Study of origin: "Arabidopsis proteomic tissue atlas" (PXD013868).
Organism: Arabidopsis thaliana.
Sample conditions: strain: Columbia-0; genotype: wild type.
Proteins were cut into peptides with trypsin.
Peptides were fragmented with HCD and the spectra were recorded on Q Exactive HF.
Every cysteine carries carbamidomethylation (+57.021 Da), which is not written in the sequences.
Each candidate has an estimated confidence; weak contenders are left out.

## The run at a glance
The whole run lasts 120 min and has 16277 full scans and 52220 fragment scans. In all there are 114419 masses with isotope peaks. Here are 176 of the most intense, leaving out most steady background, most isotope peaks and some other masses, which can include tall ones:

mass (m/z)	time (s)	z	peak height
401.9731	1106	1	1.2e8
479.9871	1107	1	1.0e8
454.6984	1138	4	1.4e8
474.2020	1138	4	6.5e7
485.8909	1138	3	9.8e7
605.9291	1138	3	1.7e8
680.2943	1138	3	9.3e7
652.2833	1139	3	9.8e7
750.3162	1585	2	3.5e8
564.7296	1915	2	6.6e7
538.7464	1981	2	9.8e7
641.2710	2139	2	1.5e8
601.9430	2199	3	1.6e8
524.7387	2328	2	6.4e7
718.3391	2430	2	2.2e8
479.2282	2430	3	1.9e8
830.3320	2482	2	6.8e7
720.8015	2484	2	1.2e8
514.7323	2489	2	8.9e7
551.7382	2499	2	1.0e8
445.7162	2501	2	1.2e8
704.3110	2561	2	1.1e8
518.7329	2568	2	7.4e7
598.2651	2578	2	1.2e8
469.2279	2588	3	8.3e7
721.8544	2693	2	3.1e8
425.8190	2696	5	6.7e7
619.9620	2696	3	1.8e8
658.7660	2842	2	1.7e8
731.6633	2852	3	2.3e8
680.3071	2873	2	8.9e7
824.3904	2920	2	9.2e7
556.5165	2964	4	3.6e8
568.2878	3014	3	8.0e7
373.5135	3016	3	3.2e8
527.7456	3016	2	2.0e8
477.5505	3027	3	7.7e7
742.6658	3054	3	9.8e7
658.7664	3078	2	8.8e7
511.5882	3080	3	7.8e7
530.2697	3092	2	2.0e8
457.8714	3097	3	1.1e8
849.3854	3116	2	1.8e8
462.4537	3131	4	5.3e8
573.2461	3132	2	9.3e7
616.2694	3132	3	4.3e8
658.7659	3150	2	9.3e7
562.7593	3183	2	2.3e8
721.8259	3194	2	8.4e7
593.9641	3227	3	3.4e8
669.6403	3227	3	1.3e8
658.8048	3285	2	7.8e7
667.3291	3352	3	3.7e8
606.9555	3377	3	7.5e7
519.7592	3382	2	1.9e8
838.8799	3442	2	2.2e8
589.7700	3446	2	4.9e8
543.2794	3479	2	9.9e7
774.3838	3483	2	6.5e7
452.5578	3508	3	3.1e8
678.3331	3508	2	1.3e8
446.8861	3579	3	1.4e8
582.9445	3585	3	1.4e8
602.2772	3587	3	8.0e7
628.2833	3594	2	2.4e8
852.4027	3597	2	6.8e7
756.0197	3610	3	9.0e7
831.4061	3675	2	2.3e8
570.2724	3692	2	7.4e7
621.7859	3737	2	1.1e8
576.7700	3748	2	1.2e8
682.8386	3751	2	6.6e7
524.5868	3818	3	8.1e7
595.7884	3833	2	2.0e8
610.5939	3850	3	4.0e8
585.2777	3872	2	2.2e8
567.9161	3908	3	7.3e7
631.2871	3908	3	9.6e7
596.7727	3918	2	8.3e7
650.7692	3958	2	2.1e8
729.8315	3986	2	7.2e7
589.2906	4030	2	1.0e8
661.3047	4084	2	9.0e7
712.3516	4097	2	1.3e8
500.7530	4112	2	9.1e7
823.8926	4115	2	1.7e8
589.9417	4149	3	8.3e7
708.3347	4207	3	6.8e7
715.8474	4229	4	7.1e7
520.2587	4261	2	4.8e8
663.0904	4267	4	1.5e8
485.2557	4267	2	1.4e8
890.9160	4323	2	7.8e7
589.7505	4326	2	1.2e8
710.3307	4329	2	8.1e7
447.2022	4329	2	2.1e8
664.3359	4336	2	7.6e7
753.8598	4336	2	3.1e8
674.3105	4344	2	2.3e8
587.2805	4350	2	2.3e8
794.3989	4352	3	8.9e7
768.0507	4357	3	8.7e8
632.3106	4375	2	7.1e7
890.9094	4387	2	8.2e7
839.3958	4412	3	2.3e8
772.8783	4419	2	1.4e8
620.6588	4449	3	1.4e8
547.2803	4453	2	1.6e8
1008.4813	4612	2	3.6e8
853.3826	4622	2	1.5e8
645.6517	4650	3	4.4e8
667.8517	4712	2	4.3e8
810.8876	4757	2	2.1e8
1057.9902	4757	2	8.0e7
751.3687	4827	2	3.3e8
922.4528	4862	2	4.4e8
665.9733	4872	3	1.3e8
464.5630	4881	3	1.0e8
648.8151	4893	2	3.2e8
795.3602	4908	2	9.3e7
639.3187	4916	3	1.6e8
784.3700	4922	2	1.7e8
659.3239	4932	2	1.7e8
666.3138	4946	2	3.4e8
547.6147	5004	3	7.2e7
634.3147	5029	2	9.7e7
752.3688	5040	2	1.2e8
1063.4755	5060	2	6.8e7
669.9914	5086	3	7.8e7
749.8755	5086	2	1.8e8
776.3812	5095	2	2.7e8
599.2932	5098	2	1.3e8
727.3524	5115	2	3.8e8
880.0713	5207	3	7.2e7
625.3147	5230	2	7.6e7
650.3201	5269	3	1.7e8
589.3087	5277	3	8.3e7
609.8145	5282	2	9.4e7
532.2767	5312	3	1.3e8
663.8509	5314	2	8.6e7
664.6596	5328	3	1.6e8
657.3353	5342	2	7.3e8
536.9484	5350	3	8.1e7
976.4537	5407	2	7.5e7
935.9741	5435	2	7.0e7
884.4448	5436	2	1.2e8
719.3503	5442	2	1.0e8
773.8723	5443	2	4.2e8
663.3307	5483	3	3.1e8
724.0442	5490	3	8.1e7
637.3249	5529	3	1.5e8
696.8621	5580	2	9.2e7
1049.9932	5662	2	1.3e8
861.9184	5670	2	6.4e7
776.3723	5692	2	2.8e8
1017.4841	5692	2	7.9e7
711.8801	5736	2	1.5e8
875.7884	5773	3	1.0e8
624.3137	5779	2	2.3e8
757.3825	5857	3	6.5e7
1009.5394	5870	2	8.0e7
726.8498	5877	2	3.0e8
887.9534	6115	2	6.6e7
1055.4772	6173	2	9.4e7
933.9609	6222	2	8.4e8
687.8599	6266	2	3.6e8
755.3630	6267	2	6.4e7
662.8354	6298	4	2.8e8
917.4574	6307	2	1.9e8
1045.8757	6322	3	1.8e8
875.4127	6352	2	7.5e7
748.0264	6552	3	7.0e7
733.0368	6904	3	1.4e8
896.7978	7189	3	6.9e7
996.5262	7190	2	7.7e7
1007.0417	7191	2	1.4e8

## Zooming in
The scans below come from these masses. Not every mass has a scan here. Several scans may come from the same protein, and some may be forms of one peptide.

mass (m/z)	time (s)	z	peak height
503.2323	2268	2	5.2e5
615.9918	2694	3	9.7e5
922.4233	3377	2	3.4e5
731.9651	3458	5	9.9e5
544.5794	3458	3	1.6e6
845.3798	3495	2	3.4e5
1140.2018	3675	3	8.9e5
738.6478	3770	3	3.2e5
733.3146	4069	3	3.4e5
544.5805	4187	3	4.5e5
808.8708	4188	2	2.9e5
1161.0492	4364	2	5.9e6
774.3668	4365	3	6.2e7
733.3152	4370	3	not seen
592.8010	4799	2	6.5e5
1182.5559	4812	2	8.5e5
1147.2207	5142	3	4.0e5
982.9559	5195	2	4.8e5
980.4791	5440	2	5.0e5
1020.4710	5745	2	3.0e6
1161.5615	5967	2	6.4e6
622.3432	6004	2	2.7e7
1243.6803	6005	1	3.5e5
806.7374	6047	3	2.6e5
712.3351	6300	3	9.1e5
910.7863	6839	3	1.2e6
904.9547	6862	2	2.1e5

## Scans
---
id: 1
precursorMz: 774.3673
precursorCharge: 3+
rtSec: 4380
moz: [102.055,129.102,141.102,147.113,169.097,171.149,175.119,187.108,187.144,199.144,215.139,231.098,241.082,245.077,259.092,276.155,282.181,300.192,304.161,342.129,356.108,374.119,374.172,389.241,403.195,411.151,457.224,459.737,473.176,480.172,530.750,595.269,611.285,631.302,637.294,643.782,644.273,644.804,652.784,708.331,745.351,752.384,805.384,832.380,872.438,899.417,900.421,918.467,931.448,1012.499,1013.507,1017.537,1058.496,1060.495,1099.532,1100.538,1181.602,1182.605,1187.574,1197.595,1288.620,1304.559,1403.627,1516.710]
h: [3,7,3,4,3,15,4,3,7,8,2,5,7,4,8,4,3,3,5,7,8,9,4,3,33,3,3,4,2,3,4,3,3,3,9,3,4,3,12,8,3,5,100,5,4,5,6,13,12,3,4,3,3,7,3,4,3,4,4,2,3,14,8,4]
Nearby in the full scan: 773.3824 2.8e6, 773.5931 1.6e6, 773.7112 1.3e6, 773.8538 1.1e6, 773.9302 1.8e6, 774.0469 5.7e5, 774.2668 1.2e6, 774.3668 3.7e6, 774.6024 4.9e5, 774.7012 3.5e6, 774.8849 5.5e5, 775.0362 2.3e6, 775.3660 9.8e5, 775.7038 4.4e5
Likeliest peptide: KVNSSDNSVEEDVIPAGFEER 99%
From: Flavonol 7-O-rhamnosyltransferase (UGT89C1, Q9LNE6)
Identified fragments: {"102.055": "immonium E", "141.102": "int. PA-CO", "169.097": "int. PA", "175.119": "y1", "187.108": "int. SV", "245.077": "int. ED", "282.181": "int. IPA", "304.161": "y2", "356.108": "int. EED-H2O", "374.119": "int. EED", "403.195": "y7++", "457.224": "b9-H2O++", "459.737": "y8++", "530.750": "b10++", "595.269": "b11++", "631.302": "b6", "637.294": "y5", "643.782": "b12-H2O++", "644.273": "b12-NH3++", "652.784": "b12++", "708.331": "y6", "745.351": "b7", "805.384": "y7", "832.380": "b8", "918.467": "y8", "931.448": "b9", "1017.537": "y9", "1060.495": "b10", "1304.559": "b12", "1403.627": "b13", "1516.710": "b14"}
Likely also present: EETSSLM[Oxidation]TDFLEK, charge 2, m/z 773.35; its peaks: y1 147.113, b2 259.092, y2 276.155, y3 389.241, y6 752.384, y7 899.417, y8 1012.499, y9 1099.532

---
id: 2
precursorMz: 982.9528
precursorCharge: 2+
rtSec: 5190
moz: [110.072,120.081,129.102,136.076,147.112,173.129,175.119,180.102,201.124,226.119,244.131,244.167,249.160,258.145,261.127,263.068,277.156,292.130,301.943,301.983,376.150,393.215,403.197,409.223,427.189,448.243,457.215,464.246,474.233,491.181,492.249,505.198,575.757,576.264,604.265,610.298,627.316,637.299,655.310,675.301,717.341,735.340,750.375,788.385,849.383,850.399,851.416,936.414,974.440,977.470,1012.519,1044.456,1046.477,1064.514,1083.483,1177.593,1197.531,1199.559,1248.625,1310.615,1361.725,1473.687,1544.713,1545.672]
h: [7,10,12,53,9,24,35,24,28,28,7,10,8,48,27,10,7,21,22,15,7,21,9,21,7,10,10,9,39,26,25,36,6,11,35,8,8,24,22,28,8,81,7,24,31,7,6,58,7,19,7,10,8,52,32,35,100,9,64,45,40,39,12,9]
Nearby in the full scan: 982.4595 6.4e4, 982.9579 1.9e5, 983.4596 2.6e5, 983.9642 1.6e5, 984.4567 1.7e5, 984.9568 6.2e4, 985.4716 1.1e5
Likeliest peptide: SLGYAYINFSNPNDAYR 90%
From: Polyadenylate-binding protein 3 (PAB3, O64380)
Identified fragments: {"120.081": "immonium F", "136.076": "immonium Y", "173.129": "a2", "175.119": "y1", "201.124": "b2", "249.160": "int. YI-CO", "258.145": "b3", "277.156": "int. YI", "292.130": "int. GYA", "403.197": "b4-H2O", "409.223": "y3", "474.233": "b5-H2O", "492.249": "b5", "627.316": "a6", "637.299": "b6-H2O", "655.310": "b6", "717.341": "y6-H2O", "735.340": "y6", "750.375": "b7-H2O", "849.383": "y7", "936.414": "y8", "974.440": "prec-NH3++", "1083.483": "y9", "1197.531": "y10", "1310.615": "y11", "1473.687": "y12", "1544.713": "y13"}
Likely also present: IM[Oxidation]DEVIAISSEEAIETAK, charge 2, m/z 982.99; its peaks: y1 147.112, b2 261.127, y4 448.243, b4 505.198, b5 604.265, b7 788.385, y10 1064.514, y11 1177.593, y12 1248.625, y13 1361.725

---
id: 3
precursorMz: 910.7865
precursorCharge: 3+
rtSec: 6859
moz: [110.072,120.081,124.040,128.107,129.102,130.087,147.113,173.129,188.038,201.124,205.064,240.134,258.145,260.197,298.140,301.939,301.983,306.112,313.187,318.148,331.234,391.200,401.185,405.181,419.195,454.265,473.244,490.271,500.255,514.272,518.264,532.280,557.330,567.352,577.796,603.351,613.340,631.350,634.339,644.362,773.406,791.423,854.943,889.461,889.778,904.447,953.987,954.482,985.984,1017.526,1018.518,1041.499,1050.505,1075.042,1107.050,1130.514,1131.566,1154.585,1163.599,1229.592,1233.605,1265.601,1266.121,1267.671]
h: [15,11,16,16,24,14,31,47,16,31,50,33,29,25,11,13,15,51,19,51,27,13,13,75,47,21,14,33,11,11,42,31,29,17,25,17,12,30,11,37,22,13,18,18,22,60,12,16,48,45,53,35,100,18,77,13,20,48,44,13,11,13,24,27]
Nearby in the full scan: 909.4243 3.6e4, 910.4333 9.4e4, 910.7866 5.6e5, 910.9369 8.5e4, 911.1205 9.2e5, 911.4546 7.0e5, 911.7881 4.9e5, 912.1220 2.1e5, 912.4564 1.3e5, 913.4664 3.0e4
Likeliest peptide: VTGM[Oxidation]LLEM[Oxidation]DQAEILHLMESPEALK 99%
From: Polyadenylate-binding protein 3 (PAB3, O64380)
Identified fragments: {"110.072": "immonium H", "129.102": "y1-H2O", "130.087": "y1-NH3", "147.113": "y1", "173.129": "a2", "201.124": "b2", "205.064": "int. GM[Oxidation]", "240.134": "b3-H2O", "258.145": "b3", "260.197": "y2", "298.140": "int. PEA", "306.112": "int. TGM[Oxidation]", "318.148": "int. GM[Oxidation]L", "331.234": "y3", "405.181": "b4", "419.195": "int. TGM[Oxidation]L", "454.265": "b5-CH4SO", "490.271": "a5", "500.255": "b5-H2O", "518.264": "b5", "557.330": "y5", "567.352": "b6-CH4SO", "577.796": "y10++", "603.351": "a6", "613.340": "b6-H2O", "631.350": "b6", "634.339": "y11++", "644.362": "y6", "773.406": "y7", "854.943": "y15++", "904.447": "y8", "953.987": "y17-CH4SO++", "954.482": "y17-CH4SO++ isotope", "985.984": "y17++", "1017.526": "y9", "1041.499": "y18-H2O++", "1050.505": "y18++", "1075.042": "y19-CH4SO++", "1107.050": "y19++", "1154.585": "y10", "1163.599": "y20++", "1267.671": "y11"}

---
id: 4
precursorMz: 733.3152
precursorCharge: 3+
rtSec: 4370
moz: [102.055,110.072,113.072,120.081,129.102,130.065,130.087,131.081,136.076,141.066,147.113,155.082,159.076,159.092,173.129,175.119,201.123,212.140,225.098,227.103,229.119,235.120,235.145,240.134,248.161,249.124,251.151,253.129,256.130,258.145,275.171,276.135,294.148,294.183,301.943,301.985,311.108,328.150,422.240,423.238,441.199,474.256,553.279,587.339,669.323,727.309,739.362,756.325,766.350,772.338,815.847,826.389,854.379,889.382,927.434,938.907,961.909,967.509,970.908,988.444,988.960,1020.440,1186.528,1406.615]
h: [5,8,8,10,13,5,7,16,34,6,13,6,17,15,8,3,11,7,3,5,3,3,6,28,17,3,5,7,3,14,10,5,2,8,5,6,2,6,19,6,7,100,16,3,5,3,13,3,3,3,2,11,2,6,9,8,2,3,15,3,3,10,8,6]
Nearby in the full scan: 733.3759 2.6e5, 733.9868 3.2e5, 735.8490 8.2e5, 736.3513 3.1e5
Likeliest peptide: GTVYM[Oxidation]SHGYGSDTSWMFQK 99%
From: Caffeoylshikimate esterase (CSE, Q9C942)
Identified fragments: {"110.072": "immonium H", "120.081": "immonium F", "129.102": "y1-H2O", "130.087": "y1-NH3", "131.081": "a2", "136.076": "immonium Y", "141.066": "b2-H2O", "147.113": "y1", "159.076": "b2", "159.092": "immonium W", "173.129": "int. TV-CO", "201.123": "int. TV", "225.098": "int. SH", "240.134": "b3-H2O", "258.145": "b3", "275.171": "y2", "276.135": "int. FQ", "311.108": "int. YM[Oxidation]", "422.240": "y3", "553.279": "y4", "727.309": "prec-H2O+++", "739.362": "y5", "772.338": "y13++", "815.847": "y14++", "826.389": "y6", "889.382": "y15++", "927.434": "y7", "938.907": "y16-CH4SO++", "961.909": "y16-H2O++", "970.908": "y16++", "1020.440": "y17++", "1186.528": "y10", "1406.615": "y12"}

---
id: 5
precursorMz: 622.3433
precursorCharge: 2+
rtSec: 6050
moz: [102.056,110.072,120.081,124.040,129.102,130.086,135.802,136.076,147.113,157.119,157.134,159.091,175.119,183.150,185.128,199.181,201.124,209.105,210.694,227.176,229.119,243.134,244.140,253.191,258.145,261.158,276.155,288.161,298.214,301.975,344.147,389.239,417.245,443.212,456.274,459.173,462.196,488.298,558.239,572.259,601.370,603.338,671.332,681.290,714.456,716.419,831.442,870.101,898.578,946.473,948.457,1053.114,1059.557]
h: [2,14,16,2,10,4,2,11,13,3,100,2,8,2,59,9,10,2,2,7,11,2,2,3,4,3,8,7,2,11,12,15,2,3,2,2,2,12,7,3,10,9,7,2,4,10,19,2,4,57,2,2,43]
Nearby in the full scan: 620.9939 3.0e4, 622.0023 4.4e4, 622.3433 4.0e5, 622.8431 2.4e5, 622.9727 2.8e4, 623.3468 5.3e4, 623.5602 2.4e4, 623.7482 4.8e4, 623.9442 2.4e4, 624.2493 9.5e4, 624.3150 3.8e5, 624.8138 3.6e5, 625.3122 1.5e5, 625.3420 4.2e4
Likeliest peptide: ALLDDLDVLEK 99%
From: Ubiquitin-like modifier-activating enzyme 5 (At1g05350, O23034)
Identified fragments: {"102.056": "immonium E", "129.102": "y1-H2O", "130.086": "y1-NH3", "147.113": "y1", "157.134": "a2", "185.128": "b2", "199.181": "int. LL-CO", "201.124": "int. LD-CO", "227.176": "int. LL", "229.119": "int. LD", "243.134": "int. LE", "258.145": "y2-H2O", "276.155": "y2", "298.214": "b3", "344.147": "int. LDD", "389.239": "y3", "443.212": "int. DLDV", "459.173": "int. DDLD", "603.338": "y5", "716.419": "y6", "831.442": "y7", "946.473": "y8", "1059.557": "y9"}

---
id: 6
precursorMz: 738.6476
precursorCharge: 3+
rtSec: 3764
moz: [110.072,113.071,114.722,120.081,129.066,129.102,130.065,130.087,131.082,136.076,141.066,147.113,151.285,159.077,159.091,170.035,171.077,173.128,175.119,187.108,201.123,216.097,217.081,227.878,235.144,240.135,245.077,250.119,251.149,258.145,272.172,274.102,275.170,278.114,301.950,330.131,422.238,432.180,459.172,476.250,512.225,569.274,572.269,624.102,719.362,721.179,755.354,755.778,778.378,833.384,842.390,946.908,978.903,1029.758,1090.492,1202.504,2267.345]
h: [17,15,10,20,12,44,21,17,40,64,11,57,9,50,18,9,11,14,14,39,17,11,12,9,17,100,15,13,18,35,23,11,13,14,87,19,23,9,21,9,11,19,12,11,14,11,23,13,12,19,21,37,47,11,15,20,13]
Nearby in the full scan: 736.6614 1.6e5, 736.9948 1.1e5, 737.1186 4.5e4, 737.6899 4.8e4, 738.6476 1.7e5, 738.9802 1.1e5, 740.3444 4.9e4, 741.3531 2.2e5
Against scan 4, this peptide measures about 16.00 Da heavier. Recurring here: scan 4's b2, b3, y1, y2 and y3. Shifted by that mass, divided by the ion's charge: that scan's y4 to 569.274, y5 to 755.354, y6 to 842.390, y10 to 1202.504, y16++ to 978.903.
Likeliest peptide: GTVYM[Oxidation]SHGYGSDTSWM[Oxidation]FQK 99%
From: Caffeoylshikimate esterase (CSE, Q9C942)
Identified fragments: {"110.072": "immonium H", "120.081": "immonium F", "129.102": "y1-H2O", "130.087": "y1-NH3", "131.082": "a2", "136.076": "immonium Y", "141.066": "b2-H2O", "147.113": "y1", "159.077": "b2", "159.091": "immonium W", "173.128": "int. TV-CO", "201.123": "int. TV", "217.081": "int. DT", "240.135": "b3-H2O", "258.145": "b3", "275.170": "y2", "278.114": "int. GYG", "422.238": "y3", "569.274": "y4", "755.354": "y5", "842.390": "y6", "978.903": "y16++", "1202.504": "y10"}

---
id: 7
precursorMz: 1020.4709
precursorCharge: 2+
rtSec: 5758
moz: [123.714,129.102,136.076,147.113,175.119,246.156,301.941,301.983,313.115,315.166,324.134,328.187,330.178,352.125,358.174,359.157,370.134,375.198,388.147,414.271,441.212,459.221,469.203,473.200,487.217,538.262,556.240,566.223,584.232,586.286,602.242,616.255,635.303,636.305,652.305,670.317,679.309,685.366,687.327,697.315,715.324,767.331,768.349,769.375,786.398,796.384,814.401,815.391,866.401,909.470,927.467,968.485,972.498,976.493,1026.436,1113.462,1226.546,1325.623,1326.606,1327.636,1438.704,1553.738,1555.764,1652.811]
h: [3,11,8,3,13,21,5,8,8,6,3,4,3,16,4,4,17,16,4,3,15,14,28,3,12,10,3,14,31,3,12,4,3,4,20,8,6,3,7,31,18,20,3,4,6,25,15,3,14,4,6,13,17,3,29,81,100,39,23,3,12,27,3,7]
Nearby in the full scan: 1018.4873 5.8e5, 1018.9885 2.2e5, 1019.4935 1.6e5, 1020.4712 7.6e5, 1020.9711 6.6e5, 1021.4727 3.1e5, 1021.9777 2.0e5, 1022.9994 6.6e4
Likeliest peptide: EGGSGVDLVLSCVDNYEAR 99%
From: Ubiquitin-like modifier-activating enzyme 5 (At1g05350, O23034)
Identified fragments: {"136.076": "immonium Y", "175.119": "y1", "246.156": "y2", "313.115": "b4-H2O", "328.187": "int. VDL", "358.174": "y3-NH3", "359.157": "int. SGVD", "370.134": "b5-H2O", "375.198": "y3", "388.147": "b5", "459.221": "a6", "469.203": "b6-H2O", "487.217": "b6", "538.262": "y4", "584.232": "b7-H2O", "602.242": "b7", "652.305": "y5", "687.327": "a8", "697.315": "b8-H2O", "715.324": "b8", "767.331": "y6", "768.349": "y13-H2O++", "786.398": "a9", "796.384": "b9-H2O", "814.401": "b9", "866.401": "y7", "909.470": "b10-H2O", "927.467": "b10", "1026.436": "y8", "1113.462": "y9", "1226.546": "y10", "1325.623": "y11", "1438.704": "y12", "1553.738": "y13", "1652.811": "y14"}

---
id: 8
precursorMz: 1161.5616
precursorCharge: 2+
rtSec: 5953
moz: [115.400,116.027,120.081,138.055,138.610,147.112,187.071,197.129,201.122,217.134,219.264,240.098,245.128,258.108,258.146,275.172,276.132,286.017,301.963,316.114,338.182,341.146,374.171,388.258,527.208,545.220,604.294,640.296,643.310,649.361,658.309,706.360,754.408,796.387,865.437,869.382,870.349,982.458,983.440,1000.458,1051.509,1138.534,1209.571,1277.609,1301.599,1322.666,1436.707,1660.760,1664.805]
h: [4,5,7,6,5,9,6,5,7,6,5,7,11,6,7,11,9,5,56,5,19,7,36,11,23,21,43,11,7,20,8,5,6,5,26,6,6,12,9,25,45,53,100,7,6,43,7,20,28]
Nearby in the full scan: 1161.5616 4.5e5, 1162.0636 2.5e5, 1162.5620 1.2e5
Likeliest peptide: ADEQTIDNLIASGESENFLQK 99%
From: Syntaxin-125 (SYP125, Q9SXB0)
Identified fragments: {"120.081": "immonium F", "147.112": "y1", "187.071": "b2", "240.098": "int. EQ-H2O", "258.108": "int. EQ", "258.146": "y2-NH3", "275.172": "y2", "316.114": "b3", "388.258": "y3", "527.208": "b5-H2O", "545.220": "b5", "640.296": "b6-H2O", "649.361": "y5", "658.309": "b6", "865.437": "y7", "870.349": "b8-NH3", "982.458": "b9-H2O", "983.440": "b9-NH3", "1000.458": "b9", "1051.509": "y9", "1138.534": "y10", "1209.571": "y11", "1322.666": "y12", "1664.805": "y15"}

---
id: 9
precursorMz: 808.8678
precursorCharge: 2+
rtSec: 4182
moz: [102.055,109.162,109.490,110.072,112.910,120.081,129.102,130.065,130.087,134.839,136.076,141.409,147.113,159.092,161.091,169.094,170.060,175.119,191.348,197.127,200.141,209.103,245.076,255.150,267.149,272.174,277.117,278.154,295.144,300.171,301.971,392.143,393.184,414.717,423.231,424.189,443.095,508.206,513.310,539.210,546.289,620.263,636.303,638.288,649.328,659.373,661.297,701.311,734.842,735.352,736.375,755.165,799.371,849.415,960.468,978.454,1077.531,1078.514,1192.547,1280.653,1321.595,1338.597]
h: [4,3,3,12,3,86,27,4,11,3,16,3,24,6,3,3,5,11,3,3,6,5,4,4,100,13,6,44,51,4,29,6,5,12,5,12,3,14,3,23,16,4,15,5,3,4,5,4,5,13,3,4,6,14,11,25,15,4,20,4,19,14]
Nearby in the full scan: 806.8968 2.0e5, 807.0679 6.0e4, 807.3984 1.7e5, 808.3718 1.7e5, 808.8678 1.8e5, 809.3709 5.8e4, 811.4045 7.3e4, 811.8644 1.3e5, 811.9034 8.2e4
Likeliest peptide: FFEDVENVKDDMK via the M+1 peak 99%
From: Syntaxin-125 (SYP125, Q9SXB0)
Identified fragments: {"102.055": "immonium E", "120.081": "immonium F", "129.102": "y1-H2O", "130.087": "y1-NH3", "147.113": "y1", "245.076": "int. ED", "267.149": "a2", "277.117": "int. FE", "278.154": "y2", "295.144": "b2", "392.143": "int. FED", "393.184": "y3", "424.189": "b3", "508.206": "y4", "539.210": "b4", "620.263": "b5-H2O", "636.303": "y5", "638.288": "b5", "661.297": "y11++", "734.842": "y12++", "799.371": "prec-H2O++", "849.415": "y7", "978.454": "y8", "1077.531": "y9", "1192.547": "y10", "1321.595": "y11", "1338.597": "b11"}

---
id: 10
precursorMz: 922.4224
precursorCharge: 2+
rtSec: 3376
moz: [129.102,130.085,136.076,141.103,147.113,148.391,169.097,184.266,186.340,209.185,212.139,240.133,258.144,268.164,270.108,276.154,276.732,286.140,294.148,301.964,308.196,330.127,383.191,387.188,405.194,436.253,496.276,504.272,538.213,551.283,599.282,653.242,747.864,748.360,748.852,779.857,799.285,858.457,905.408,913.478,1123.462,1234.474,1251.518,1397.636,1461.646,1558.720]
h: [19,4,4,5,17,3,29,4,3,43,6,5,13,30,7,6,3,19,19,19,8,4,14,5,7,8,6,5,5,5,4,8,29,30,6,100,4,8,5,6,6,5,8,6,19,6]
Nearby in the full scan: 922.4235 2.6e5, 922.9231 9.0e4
Likeliest peptide: GDLPPIQDQQVDDEM[Oxidation]K 99%
From: Type I inositol polyphosphate 5-phosphatase 13 (IP5P13, Q9SYK4)
Identified fragments: {"129.102": "y1-H2O", "130.085": "y1-NH3", "147.113": "y1", "258.144": "a3", "286.140": "b3", "294.148": "y2", "308.196": "int. LPP", "330.127": "int. VDD", "383.191": "b4", "436.253": "int. PPIQ", "538.213": "y4", "551.283": "int. PPIQD", "653.242": "y5", "779.857": "y13++", "1123.462": "y9", "1234.474": "y10-NH3", "1251.518": "y10", "1461.646": "y12", "1558.720": "y13"}

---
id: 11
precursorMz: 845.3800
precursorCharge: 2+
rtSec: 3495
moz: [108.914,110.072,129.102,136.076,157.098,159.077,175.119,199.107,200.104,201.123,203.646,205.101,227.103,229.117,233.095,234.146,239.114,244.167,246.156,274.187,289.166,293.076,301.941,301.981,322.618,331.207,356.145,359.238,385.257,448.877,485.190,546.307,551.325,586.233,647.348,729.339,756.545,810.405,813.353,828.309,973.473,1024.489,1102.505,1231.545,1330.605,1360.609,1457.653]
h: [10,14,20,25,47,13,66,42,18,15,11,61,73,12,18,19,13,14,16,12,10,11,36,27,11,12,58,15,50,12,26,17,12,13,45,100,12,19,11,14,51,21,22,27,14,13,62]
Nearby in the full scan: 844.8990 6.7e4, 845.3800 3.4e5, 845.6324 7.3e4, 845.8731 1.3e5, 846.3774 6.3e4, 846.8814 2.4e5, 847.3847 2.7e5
Likeliest peptide: TMPEEEYYTSQGVR 99%
From: Caffeoylshikimate esterase (CSE, Q9C942)
Identified fragments: {"129.102": "int. GV-CO", "136.076": "immonium Y", "157.098": "int. GV", "175.119": "y1", "199.107": "int. PE-CO", "205.101": "a2", "227.103": "int. PE", "233.095": "b2", "274.187": "y2", "331.207": "y3", "356.145": "int. PEE", "485.190": "int. PEEE", "546.307": "y5", "647.348": "y6", "729.339": "y12++", "810.405": "y7", "973.473": "y8", "1102.505": "y9", "1231.545": "y10", "1360.609": "y11", "1457.653": "y12"}

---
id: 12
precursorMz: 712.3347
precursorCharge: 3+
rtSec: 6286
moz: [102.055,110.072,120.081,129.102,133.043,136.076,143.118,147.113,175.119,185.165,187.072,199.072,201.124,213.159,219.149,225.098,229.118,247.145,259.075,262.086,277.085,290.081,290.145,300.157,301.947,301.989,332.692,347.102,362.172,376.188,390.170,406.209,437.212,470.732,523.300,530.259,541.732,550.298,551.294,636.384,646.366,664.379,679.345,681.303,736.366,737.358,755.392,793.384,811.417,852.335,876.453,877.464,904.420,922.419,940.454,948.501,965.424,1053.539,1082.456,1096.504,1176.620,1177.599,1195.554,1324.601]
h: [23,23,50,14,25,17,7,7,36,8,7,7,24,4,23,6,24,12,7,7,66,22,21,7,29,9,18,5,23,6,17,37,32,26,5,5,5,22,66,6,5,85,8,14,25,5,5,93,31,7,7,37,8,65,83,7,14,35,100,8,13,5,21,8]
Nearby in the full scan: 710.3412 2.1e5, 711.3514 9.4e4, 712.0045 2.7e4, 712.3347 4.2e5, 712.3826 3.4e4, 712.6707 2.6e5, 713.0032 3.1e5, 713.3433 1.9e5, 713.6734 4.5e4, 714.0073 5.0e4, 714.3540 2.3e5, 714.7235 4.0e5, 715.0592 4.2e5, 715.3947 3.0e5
Likeliest peptide: HSVNLIM[Oxidation]ELCEGGELFDR 99%
From: Calcium-dependent protein kinase 3 (CPK3, Q42479)
Identified fragments: {"102.055": "immonium E", "110.072": "immonium H", "120.081": "immonium F", "133.043": "immonium C(cam)", "175.119": "y1", "187.072": "int. EG", "225.098": "b2", "259.075": "int. M[Oxidation]E-H2O", "262.086": "int. CE-CO", "277.085": "int. M[Oxidation]E", "290.081": "int. CE", "290.145": "y2", "300.157": "int. GEL", "332.692": "b6++", "347.102": "int. CEG", "376.188": "int. LFD", "390.170": "int. IM[Oxidation]E", "406.209": "b7++", "437.212": "y3", "470.732": "b8++", "523.300": "a5", "541.732": "y9++", "550.298": "y4", "551.294": "b5", "636.384": "a6", "646.366": "b6-H2O", "664.379": "b6", "679.345": "y5", "736.366": "y6", "793.384": "y7", "811.417": "b7", "876.453": "b8-CH4SO", "904.420": "y8-H2O", "922.419": "y8", "940.454": "b8", "1053.539": "b9", "1082.456": "y9", "1195.554": "y10"}

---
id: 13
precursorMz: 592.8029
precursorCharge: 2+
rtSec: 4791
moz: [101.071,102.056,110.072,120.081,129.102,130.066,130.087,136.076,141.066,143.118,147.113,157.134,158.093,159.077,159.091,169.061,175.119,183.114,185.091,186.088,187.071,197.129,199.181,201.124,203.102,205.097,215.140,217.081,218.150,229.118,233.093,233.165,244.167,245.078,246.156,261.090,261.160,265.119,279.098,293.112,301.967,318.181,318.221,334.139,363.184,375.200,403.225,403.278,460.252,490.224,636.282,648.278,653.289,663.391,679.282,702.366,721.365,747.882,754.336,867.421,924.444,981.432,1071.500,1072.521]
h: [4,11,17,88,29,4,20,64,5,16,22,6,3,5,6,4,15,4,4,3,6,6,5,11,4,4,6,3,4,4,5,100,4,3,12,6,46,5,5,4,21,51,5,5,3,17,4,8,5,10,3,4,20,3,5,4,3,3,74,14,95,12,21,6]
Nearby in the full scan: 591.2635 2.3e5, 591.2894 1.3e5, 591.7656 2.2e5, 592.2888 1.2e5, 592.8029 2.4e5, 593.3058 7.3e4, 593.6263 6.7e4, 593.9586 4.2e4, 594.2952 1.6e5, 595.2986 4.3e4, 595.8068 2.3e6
Likeliest peptide: LFGITYDEAR 99%
From: Type I inositol polyphosphate 5-phosphatase 13 (IP5P13, Q9SYK4) (or a close relative)
Identified fragments: {"102.056": "immonium E", "120.081": "immonium F", "136.076": "immonium Y", "158.093": "y1-NH3", "175.119": "y1", "197.129": "int. IT-H2O", "205.097": "int. FG", "215.140": "int. IT", "217.081": "int. DE-CO", "233.165": "a2", "245.078": "int. DE", "246.156": "y2", "261.160": "b2", "265.119": "int. TY", "279.098": "int. YD", "318.181": "b3", "375.200": "y3", "490.224": "y4", "653.289": "y5", "754.336": "y6", "867.421": "y7", "924.444": "y8"}

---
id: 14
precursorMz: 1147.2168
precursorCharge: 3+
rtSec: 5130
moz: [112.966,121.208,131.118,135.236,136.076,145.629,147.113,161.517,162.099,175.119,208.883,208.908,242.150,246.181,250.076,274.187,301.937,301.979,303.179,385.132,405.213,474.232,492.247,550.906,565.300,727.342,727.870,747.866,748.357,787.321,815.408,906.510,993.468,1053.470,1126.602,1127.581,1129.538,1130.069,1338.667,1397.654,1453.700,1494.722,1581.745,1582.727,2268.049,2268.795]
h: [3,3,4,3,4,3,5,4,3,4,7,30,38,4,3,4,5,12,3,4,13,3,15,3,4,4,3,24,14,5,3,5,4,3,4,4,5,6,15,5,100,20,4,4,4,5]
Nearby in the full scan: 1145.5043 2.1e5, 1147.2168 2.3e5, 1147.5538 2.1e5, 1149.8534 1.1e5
Likeliest peptide: none found

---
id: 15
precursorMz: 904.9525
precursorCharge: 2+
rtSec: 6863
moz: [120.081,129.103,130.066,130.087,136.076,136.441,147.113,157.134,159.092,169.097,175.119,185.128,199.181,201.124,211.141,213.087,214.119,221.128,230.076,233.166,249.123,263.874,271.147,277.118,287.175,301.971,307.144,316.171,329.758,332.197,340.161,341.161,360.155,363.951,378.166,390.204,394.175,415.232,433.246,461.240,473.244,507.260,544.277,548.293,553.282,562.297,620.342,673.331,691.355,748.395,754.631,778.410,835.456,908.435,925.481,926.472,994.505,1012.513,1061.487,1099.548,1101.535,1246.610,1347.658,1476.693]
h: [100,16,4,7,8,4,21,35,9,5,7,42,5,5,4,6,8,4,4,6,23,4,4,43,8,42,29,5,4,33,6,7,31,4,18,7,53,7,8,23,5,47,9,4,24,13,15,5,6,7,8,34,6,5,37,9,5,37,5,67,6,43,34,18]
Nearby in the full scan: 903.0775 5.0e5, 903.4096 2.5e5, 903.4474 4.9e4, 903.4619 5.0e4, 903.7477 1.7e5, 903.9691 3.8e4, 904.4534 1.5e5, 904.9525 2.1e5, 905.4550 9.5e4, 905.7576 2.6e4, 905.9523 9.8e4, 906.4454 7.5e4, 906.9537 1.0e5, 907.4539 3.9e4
Likeliest peptide: ALFETFSSFGTILSCK via the M+1 peak 99%
From: Polyadenylate-binding protein 3 (PAB3, O64380)
Identified fragments: {"120.081": "immonium F", "129.103": "y1-H2O", "130.087": "y1-NH3", "147.113": "y1", "157.134": "a2", "185.128": "b2", "201.124": "int. LS", "221.128": "int. TF-CO", "249.123": "int. TF", "277.118": "int. FE", "307.144": "y2", "332.197": "b3", "360.155": "int. FET-H2O", "378.166": "int. FET", "390.204": "int. LFE", "394.175": "y3", "433.246": "a4", "461.240": "b4", "507.260": "y4", "544.277": "b5-H2O", "620.342": "y5", "778.410": "y7", "925.481": "y8", "994.505": "y9-H2O", "1012.513": "y9", "1099.548": "y10", "1246.610": "y11", "1347.658": "y12", "1476.693": "y13"}

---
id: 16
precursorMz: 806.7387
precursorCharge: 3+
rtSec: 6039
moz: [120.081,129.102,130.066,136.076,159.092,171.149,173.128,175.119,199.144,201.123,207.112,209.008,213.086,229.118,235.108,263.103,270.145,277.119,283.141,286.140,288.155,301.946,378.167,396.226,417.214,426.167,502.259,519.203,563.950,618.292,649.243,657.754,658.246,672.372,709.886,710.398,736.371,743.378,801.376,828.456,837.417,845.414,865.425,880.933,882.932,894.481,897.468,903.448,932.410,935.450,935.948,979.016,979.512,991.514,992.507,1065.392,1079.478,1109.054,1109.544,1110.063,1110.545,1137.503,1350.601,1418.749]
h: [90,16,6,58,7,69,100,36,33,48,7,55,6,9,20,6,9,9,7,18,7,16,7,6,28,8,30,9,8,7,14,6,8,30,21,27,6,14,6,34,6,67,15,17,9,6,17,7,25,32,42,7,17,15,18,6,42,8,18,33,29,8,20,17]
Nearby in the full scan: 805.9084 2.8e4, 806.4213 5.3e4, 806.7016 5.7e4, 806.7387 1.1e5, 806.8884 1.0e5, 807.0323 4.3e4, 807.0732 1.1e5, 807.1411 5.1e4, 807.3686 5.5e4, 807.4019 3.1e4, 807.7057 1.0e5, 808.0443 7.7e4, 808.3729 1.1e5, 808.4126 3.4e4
Likeliest peptide: SISFLPINAHSISVM[Oxidation]WAQEDR via the M+1 peak 55% or anything else 45%
From: Flavonol 7-O-rhamnosyltransferase (UGT89C1, Q9LNE6), if the peptide is right
Identified fragments: {"120.081": "immonium F", "159.092": "immonium W", "173.128": "a2", "175.119": "y1", "201.123": "b2", "270.145": "b3-H2O", "288.155": "b3", "396.226": "int. PINA", "417.214": "b4-H2O", "618.292": "y5", "903.448": "y16-CH4SO++", "935.450": "y16++", "935.948": "y16++ isotope", "1109.054": "y19++", "1137.503": "y9"}

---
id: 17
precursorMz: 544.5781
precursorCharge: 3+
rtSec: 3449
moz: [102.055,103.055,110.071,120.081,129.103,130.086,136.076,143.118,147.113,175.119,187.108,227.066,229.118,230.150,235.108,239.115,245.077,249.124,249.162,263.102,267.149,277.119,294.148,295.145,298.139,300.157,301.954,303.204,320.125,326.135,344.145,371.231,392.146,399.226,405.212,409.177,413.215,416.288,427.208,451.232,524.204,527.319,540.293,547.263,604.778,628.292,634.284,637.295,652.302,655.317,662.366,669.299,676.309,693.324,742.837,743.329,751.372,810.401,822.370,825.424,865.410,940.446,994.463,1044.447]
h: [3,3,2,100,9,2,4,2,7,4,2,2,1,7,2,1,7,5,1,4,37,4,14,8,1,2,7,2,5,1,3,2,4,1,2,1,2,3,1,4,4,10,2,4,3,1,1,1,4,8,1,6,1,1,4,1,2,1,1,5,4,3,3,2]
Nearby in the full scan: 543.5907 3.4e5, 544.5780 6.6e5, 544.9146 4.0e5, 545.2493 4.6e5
Likeliest peptide: FFEDVENVKDDM[Oxidation]K 99%
From: Syntaxin-125 (SYP125, Q9SXB0)
Identified fragments: {"102.055": "immonium E", "120.081": "immonium F", "129.103": "y1-H2O", "130.086": "y1-NH3", "147.113": "y1", "227.066": "int. ED-H2O", "229.118": "int. VE", "230.150": "y2-CH4SO", "245.077": "int. ED", "267.149": "a2", "277.119": "y2-NH3", "294.148": "y2", "295.145": "b2", "326.135": "int. EDV-H2O", "344.145": "int. EDV", "392.146": "y3-NH3", "409.177": "y3", "524.204": "y4", "547.263": "y9++", "604.778": "y10++", "634.284": "y5-H2O", "652.302": "y5", "669.299": "y11++", "742.837": "y12++", "751.372": "y6", "865.410": "y7", "994.463": "y8"}
Likely also present: FDGIDLHDR, charge 2, m/z 544.26; its peaks: y1 175.119, b2 263.102, b3 320.125, y3 427.208, y4 540.293, y5 655.317, y7 825.424, y8 940.446

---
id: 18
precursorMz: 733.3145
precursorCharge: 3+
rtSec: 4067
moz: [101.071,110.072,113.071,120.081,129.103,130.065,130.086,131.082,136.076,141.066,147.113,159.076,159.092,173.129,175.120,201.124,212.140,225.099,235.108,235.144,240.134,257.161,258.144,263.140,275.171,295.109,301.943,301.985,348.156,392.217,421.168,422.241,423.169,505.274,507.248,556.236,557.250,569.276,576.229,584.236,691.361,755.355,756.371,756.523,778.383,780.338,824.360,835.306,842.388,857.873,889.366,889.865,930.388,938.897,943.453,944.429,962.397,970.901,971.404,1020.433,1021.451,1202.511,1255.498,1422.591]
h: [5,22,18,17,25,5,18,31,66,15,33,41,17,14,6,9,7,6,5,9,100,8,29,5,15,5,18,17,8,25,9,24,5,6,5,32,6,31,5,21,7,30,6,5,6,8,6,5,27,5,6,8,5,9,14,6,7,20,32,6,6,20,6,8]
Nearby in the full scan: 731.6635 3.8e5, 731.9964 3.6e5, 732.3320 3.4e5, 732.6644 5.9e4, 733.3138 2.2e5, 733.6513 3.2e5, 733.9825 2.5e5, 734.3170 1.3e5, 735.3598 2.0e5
The same precursor as scan 4, but 5 min earlier. A modification may sit on another residue here, which would move the fragments between the two sites. The peaks in common include scan 4's b2, b3, y1, y2, y3, y15++, y16++ and y17++.
Likeliest peptide: GTVYMSHGYGSDTSWM[Oxidation]FQK 99%
From: Caffeoylshikimate esterase (CSE, Q9C942)
Identified fragments: {"101.071": "immonium Q", "110.072": "immonium H", "120.081": "immonium F", "129.103": "y1-H2O", "130.086": "y1-NH3", "131.082": "a2", "136.076": "immonium Y", "141.066": "b2-H2O", "147.113": "y1", "159.076": "b2", "159.092": "immonium W", "173.129": "int. TV-CO", "201.124": "int. TV", "225.099": "int. SH", "235.144": "int. VY-CO", "240.134": "b3-H2O", "257.161": "y2-H2O", "258.144": "b3", "263.140": "int. VY", "275.171": "y2", "295.109": "int. YM", "422.241": "y3", "423.169": "int. M[Oxidation]FQ", "505.274": "y4-CH4SO", "569.276": "y4", "691.361": "y5-CH4SO", "755.355": "y5", "778.383": "y6-CH4SO", "780.338": "y13++", "842.388": "y6", "889.366": "y15++", "889.865": "y15++ isotope", "938.897": "y16-CH4SO++", "962.397": "b17++", "970.901": "y16++", "971.404": "y16++ isotope", "1020.433": "y17++", "1202.511": "y10", "1255.498": "b12", "1422.591": "y12"}

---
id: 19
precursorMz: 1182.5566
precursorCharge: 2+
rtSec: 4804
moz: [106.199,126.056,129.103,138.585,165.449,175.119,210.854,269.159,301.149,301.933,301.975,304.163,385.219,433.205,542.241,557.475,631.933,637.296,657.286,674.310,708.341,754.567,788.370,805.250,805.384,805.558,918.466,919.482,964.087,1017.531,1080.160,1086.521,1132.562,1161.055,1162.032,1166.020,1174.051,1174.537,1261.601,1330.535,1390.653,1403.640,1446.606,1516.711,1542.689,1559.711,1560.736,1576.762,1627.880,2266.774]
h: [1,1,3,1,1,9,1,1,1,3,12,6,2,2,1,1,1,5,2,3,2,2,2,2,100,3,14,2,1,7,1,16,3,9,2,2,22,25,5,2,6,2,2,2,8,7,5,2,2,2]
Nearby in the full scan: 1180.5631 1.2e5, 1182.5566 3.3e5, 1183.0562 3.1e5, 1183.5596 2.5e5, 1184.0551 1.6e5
Compared with scan 1, the neutral mass is about 43.02 Da heavier. The peaks in common include that scan's y1, y2, y5, y6, y7, y8 and y9. Moved by the same mass: that scan's b6 to 674.310, b14 to 1559.711.
Likeliest peptide: [Carbamyl]-KVNSSDNSVEEDVIPAGFEER 80% or anything else 20%
From: Flavonol 7-O-rhamnosyltransferase (UGT89C1, Q9LNE6), if the peptide is right
Identified fragments: {"175.119": "y1", "301.149": "int. VNS", "304.163": "y2", "385.219": "b3", "433.205": "y3", "637.296": "y5", "657.286": "b6-NH3", "674.310": "b6", "708.341": "y6", "788.370": "y7-NH3", "805.384": "y7", "918.466": "y8", "1017.531": "y9", "1132.562": "y10", "1174.051": "prec-NH3++", "1261.601": "y11", "1330.535": "b12-NH3", "1390.653": "y12", "1446.606": "b13", "1542.689": "b14-NH3", "1559.711": "b14", "1576.762": "y14"}

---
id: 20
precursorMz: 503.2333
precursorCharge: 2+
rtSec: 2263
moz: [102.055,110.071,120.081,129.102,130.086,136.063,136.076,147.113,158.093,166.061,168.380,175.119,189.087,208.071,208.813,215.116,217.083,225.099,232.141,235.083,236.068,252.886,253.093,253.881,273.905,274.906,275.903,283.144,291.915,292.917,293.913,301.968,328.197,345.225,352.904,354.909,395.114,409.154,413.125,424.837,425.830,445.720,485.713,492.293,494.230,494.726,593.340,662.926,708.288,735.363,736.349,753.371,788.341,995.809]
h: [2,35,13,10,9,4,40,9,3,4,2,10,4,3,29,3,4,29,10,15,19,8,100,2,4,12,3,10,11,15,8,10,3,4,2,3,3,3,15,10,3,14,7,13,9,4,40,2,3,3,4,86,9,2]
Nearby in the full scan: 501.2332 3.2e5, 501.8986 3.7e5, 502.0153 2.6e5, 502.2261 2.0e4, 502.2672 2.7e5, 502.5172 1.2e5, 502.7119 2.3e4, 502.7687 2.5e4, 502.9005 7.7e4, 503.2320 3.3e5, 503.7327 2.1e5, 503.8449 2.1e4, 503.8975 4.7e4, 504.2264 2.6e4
Likeliest peptide: DHCTFIGR 99%
From: Pyruvate dehydrogenase E1 component subunit alpha-2, mitochondrial (IAR4, Q8H1Y0)
Identified fragments: {"110.071": "immonium H", "120.081": "immonium F", "158.093": "y1-NH3", "175.119": "y1", "215.116": "y2-NH3", "225.099": "a2", "232.141": "y2", "235.083": "b2-H2O", "253.093": "b2", "328.197": "y3-NH3", "345.225": "y3", "395.114": "b3-H2O", "409.154": "int. CTF", "413.125": "b3", "445.720": "y7++", "492.293": "y4", "494.230": "prec-H2O++", "593.340": "y5", "735.363": "y6-H2O", "736.349": "y6-NH3", "753.371": "y6"}

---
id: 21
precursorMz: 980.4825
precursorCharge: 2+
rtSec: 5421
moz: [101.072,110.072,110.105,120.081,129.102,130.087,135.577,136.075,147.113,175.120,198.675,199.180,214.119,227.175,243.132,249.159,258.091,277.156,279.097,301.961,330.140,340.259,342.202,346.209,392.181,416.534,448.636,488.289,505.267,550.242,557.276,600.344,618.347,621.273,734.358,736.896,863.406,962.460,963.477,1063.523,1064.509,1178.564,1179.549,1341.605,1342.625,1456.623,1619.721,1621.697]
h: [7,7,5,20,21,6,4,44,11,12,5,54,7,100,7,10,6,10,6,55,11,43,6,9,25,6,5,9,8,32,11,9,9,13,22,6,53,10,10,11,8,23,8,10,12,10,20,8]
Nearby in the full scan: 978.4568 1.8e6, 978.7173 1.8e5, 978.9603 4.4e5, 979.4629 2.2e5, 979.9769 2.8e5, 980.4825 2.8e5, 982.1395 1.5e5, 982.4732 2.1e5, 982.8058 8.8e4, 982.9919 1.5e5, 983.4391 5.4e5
Likeliest peptide: LLLYDYDTVELANM[Oxidation]NR via the M+1 peak 99%
From: Ubiquitin-like modifier-activating enzyme 5 (At1g05350, O23034)
Identified fragments: {"136.075": "immonium Y", "175.120": "y1", "199.180": "a2", "227.175": "b2", "243.132": "int. EL", "249.159": "int. LY-CO", "277.156": "int. LY", "279.097": "int. YD", "340.259": "b3", "342.202": "int. VEL", "392.181": "int. LYD", "505.267": "int. LLYD", "550.242": "y4", "557.276": "y5-CH4SO", "600.344": "b5-H2O", "618.347": "b5", "621.273": "y5", "734.358": "y6", "863.406": "y7", "962.460": "y8", "1063.523": "y9", "1178.564": "y10", "1341.605": "y11", "1456.623": "y12", "1619.721": "y13"}

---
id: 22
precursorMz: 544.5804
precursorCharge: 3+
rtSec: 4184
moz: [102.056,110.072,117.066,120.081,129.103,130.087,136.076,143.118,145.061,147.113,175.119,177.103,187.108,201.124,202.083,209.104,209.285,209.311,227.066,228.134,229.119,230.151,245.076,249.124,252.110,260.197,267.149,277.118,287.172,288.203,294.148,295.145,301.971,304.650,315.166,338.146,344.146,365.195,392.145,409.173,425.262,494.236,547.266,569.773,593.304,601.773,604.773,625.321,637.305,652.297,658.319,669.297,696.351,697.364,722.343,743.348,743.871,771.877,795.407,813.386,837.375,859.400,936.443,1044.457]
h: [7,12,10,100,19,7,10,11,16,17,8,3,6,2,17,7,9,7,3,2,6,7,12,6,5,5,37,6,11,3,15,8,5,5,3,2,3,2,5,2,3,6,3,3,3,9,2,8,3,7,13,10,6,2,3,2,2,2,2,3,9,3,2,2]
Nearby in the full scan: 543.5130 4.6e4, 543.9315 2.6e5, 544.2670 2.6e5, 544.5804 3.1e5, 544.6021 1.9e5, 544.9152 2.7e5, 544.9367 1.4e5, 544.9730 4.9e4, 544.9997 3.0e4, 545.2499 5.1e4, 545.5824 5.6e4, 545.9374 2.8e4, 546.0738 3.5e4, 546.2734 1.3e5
The same precursor as scan 17, but 12 min later. Recurring here: scan 17's b2, y1, y2, y3, y5, y9++, y10++ and y11++.
Likeliest peptide: FFEDVENVKDDM[Oxidation]K 99%
From: Syntaxin-125 (SYP125, Q9SXB0)
Identified fragments: {"102.056": "immonium E", "120.081": "immonium F", "129.103": "y1-H2O", "130.087": "y1-NH3", "147.113": "y1", "201.124": "int. VE-CO", "227.066": "int. ED-H2O", "229.119": "int. VE", "230.151": "y2-CH4SO", "245.076": "int. ED", "267.149": "a2", "277.118": "y2-NH3", "294.148": "y2", "295.145": "b2", "344.146": "int. EDV", "392.145": "y3-NH3", "409.173": "y3", "547.266": "y9++", "604.773": "y10++", "652.297": "y5", "669.297": "y11++"}
Likely also present: SGGLLDVEHDM[Oxidation]EALK, charge 3, m/z 543.93; its peaks: b2 145.061, b3 202.083, y2 260.197, b4 315.166, y6 722.343, y7 859.400

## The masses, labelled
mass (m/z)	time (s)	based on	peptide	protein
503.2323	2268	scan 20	DHCTFIGR	IAR4
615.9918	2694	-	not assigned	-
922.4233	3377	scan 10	GDLPPIQDQQVDDEM[Oxidation]K	IP5P13
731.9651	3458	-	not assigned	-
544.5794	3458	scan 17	FFEDVENVKDDM[Oxidation]K	SYP125
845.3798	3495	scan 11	TMPEEEYYTSQGVR	CSE
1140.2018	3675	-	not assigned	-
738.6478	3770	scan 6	GTVYM[Oxidation]SHGYGSDTSWM[Oxidation]FQK	CSE
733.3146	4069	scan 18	GTVYMSHGYGSDTSWM[Oxidation]FQK	CSE
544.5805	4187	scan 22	FFEDVENVKDDM[Oxidation]K	SYP125
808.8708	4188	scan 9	FFEDVENVKDDMK via the M+1 peak	SYP125
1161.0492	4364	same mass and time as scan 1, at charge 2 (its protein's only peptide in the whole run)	KVNSSDNSVEEDVIPAGFEER	UGT89C1 (rests on one peptide)
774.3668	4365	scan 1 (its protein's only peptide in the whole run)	KVNSSDNSVEEDVIPAGFEER	UGT89C1 (rests on one peptide)
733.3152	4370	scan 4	GTVYM[Oxidation]SHGYGSDTSWMFQK	CSE
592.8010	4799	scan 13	LFGITYDEAR	IP5P13 (or a close relative)
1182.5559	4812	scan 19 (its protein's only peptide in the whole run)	[Carbamyl]-KVNSSDNSVEEDVIPAGFEER (uncertain)	UGT89C1, if the peptide is right (rests on one peptide)
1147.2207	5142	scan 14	not assigned	-
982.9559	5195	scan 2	SLGYAYINFSNPNDAYR	PAB3
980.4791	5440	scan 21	LLLYDYDTVELANM[Oxidation]NR via the M+1 peak	At1g05350
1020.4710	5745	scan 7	EGGSGVDLVLSCVDNYEAR	At1g05350
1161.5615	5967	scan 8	ADEQTIDNLIASGESENFLQK	SYP125
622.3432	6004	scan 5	ALLDDLDVLEK	At1g05350
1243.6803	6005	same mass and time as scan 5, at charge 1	ALLDDLDVLEK	At1g05350
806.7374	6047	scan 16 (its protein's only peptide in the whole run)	SISFLPINAHSISVM[Oxidation]WAQEDR via the M+1 peak (uncertain)	UGT89C1, if the peptide is right (rests on one peptide)
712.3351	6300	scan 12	HSVNLIM[Oxidation]ELCEGGELFDR	CPK3
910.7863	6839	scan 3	VTGM[Oxidation]LLEM[Oxidation]DQAEILHLMESPEALK	PAB3
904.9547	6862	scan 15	ALFETFSSFGTILSCK via the M+1 peak	PAB3

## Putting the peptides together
- Scans 2, 3 and 15: 3 peptides of Polyadenylate-binding protein 3 (PAB3, O64380). These scans cover residues 88-104, 151-166 and 610-633 of its 660 residues.
- Scans 4, 6, 11 and 18: 2 peptides of Caffeoylshikimate esterase (CSE, Q9C942). These scans cover residues 25-38 and 65-83 of its 332 residues.
- Scans 5, 7 and 21: 3 peptides of Ubiquitin-like modifier-activating enzyme 5 (At1g05350, O23034). These scans cover residues 7-17, 109-124 and 183-201 of its 431 residues.
- Scans 8, 9, 17 and 22: 2 peptides of Syntaxin-125 (SYP125, Q9SXB0). These scans cover residues 31-43 and 164-184 of its 298 residues.
- Scans 10 and 13: 2 peptides of Type I inositol polyphosphate 5-phosphatase 13 (IP5P13, Q9SYK4). These scans cover residues 378-393 and 794-803 of its 1136 residues. 1 of the peptides could also come from a close relative.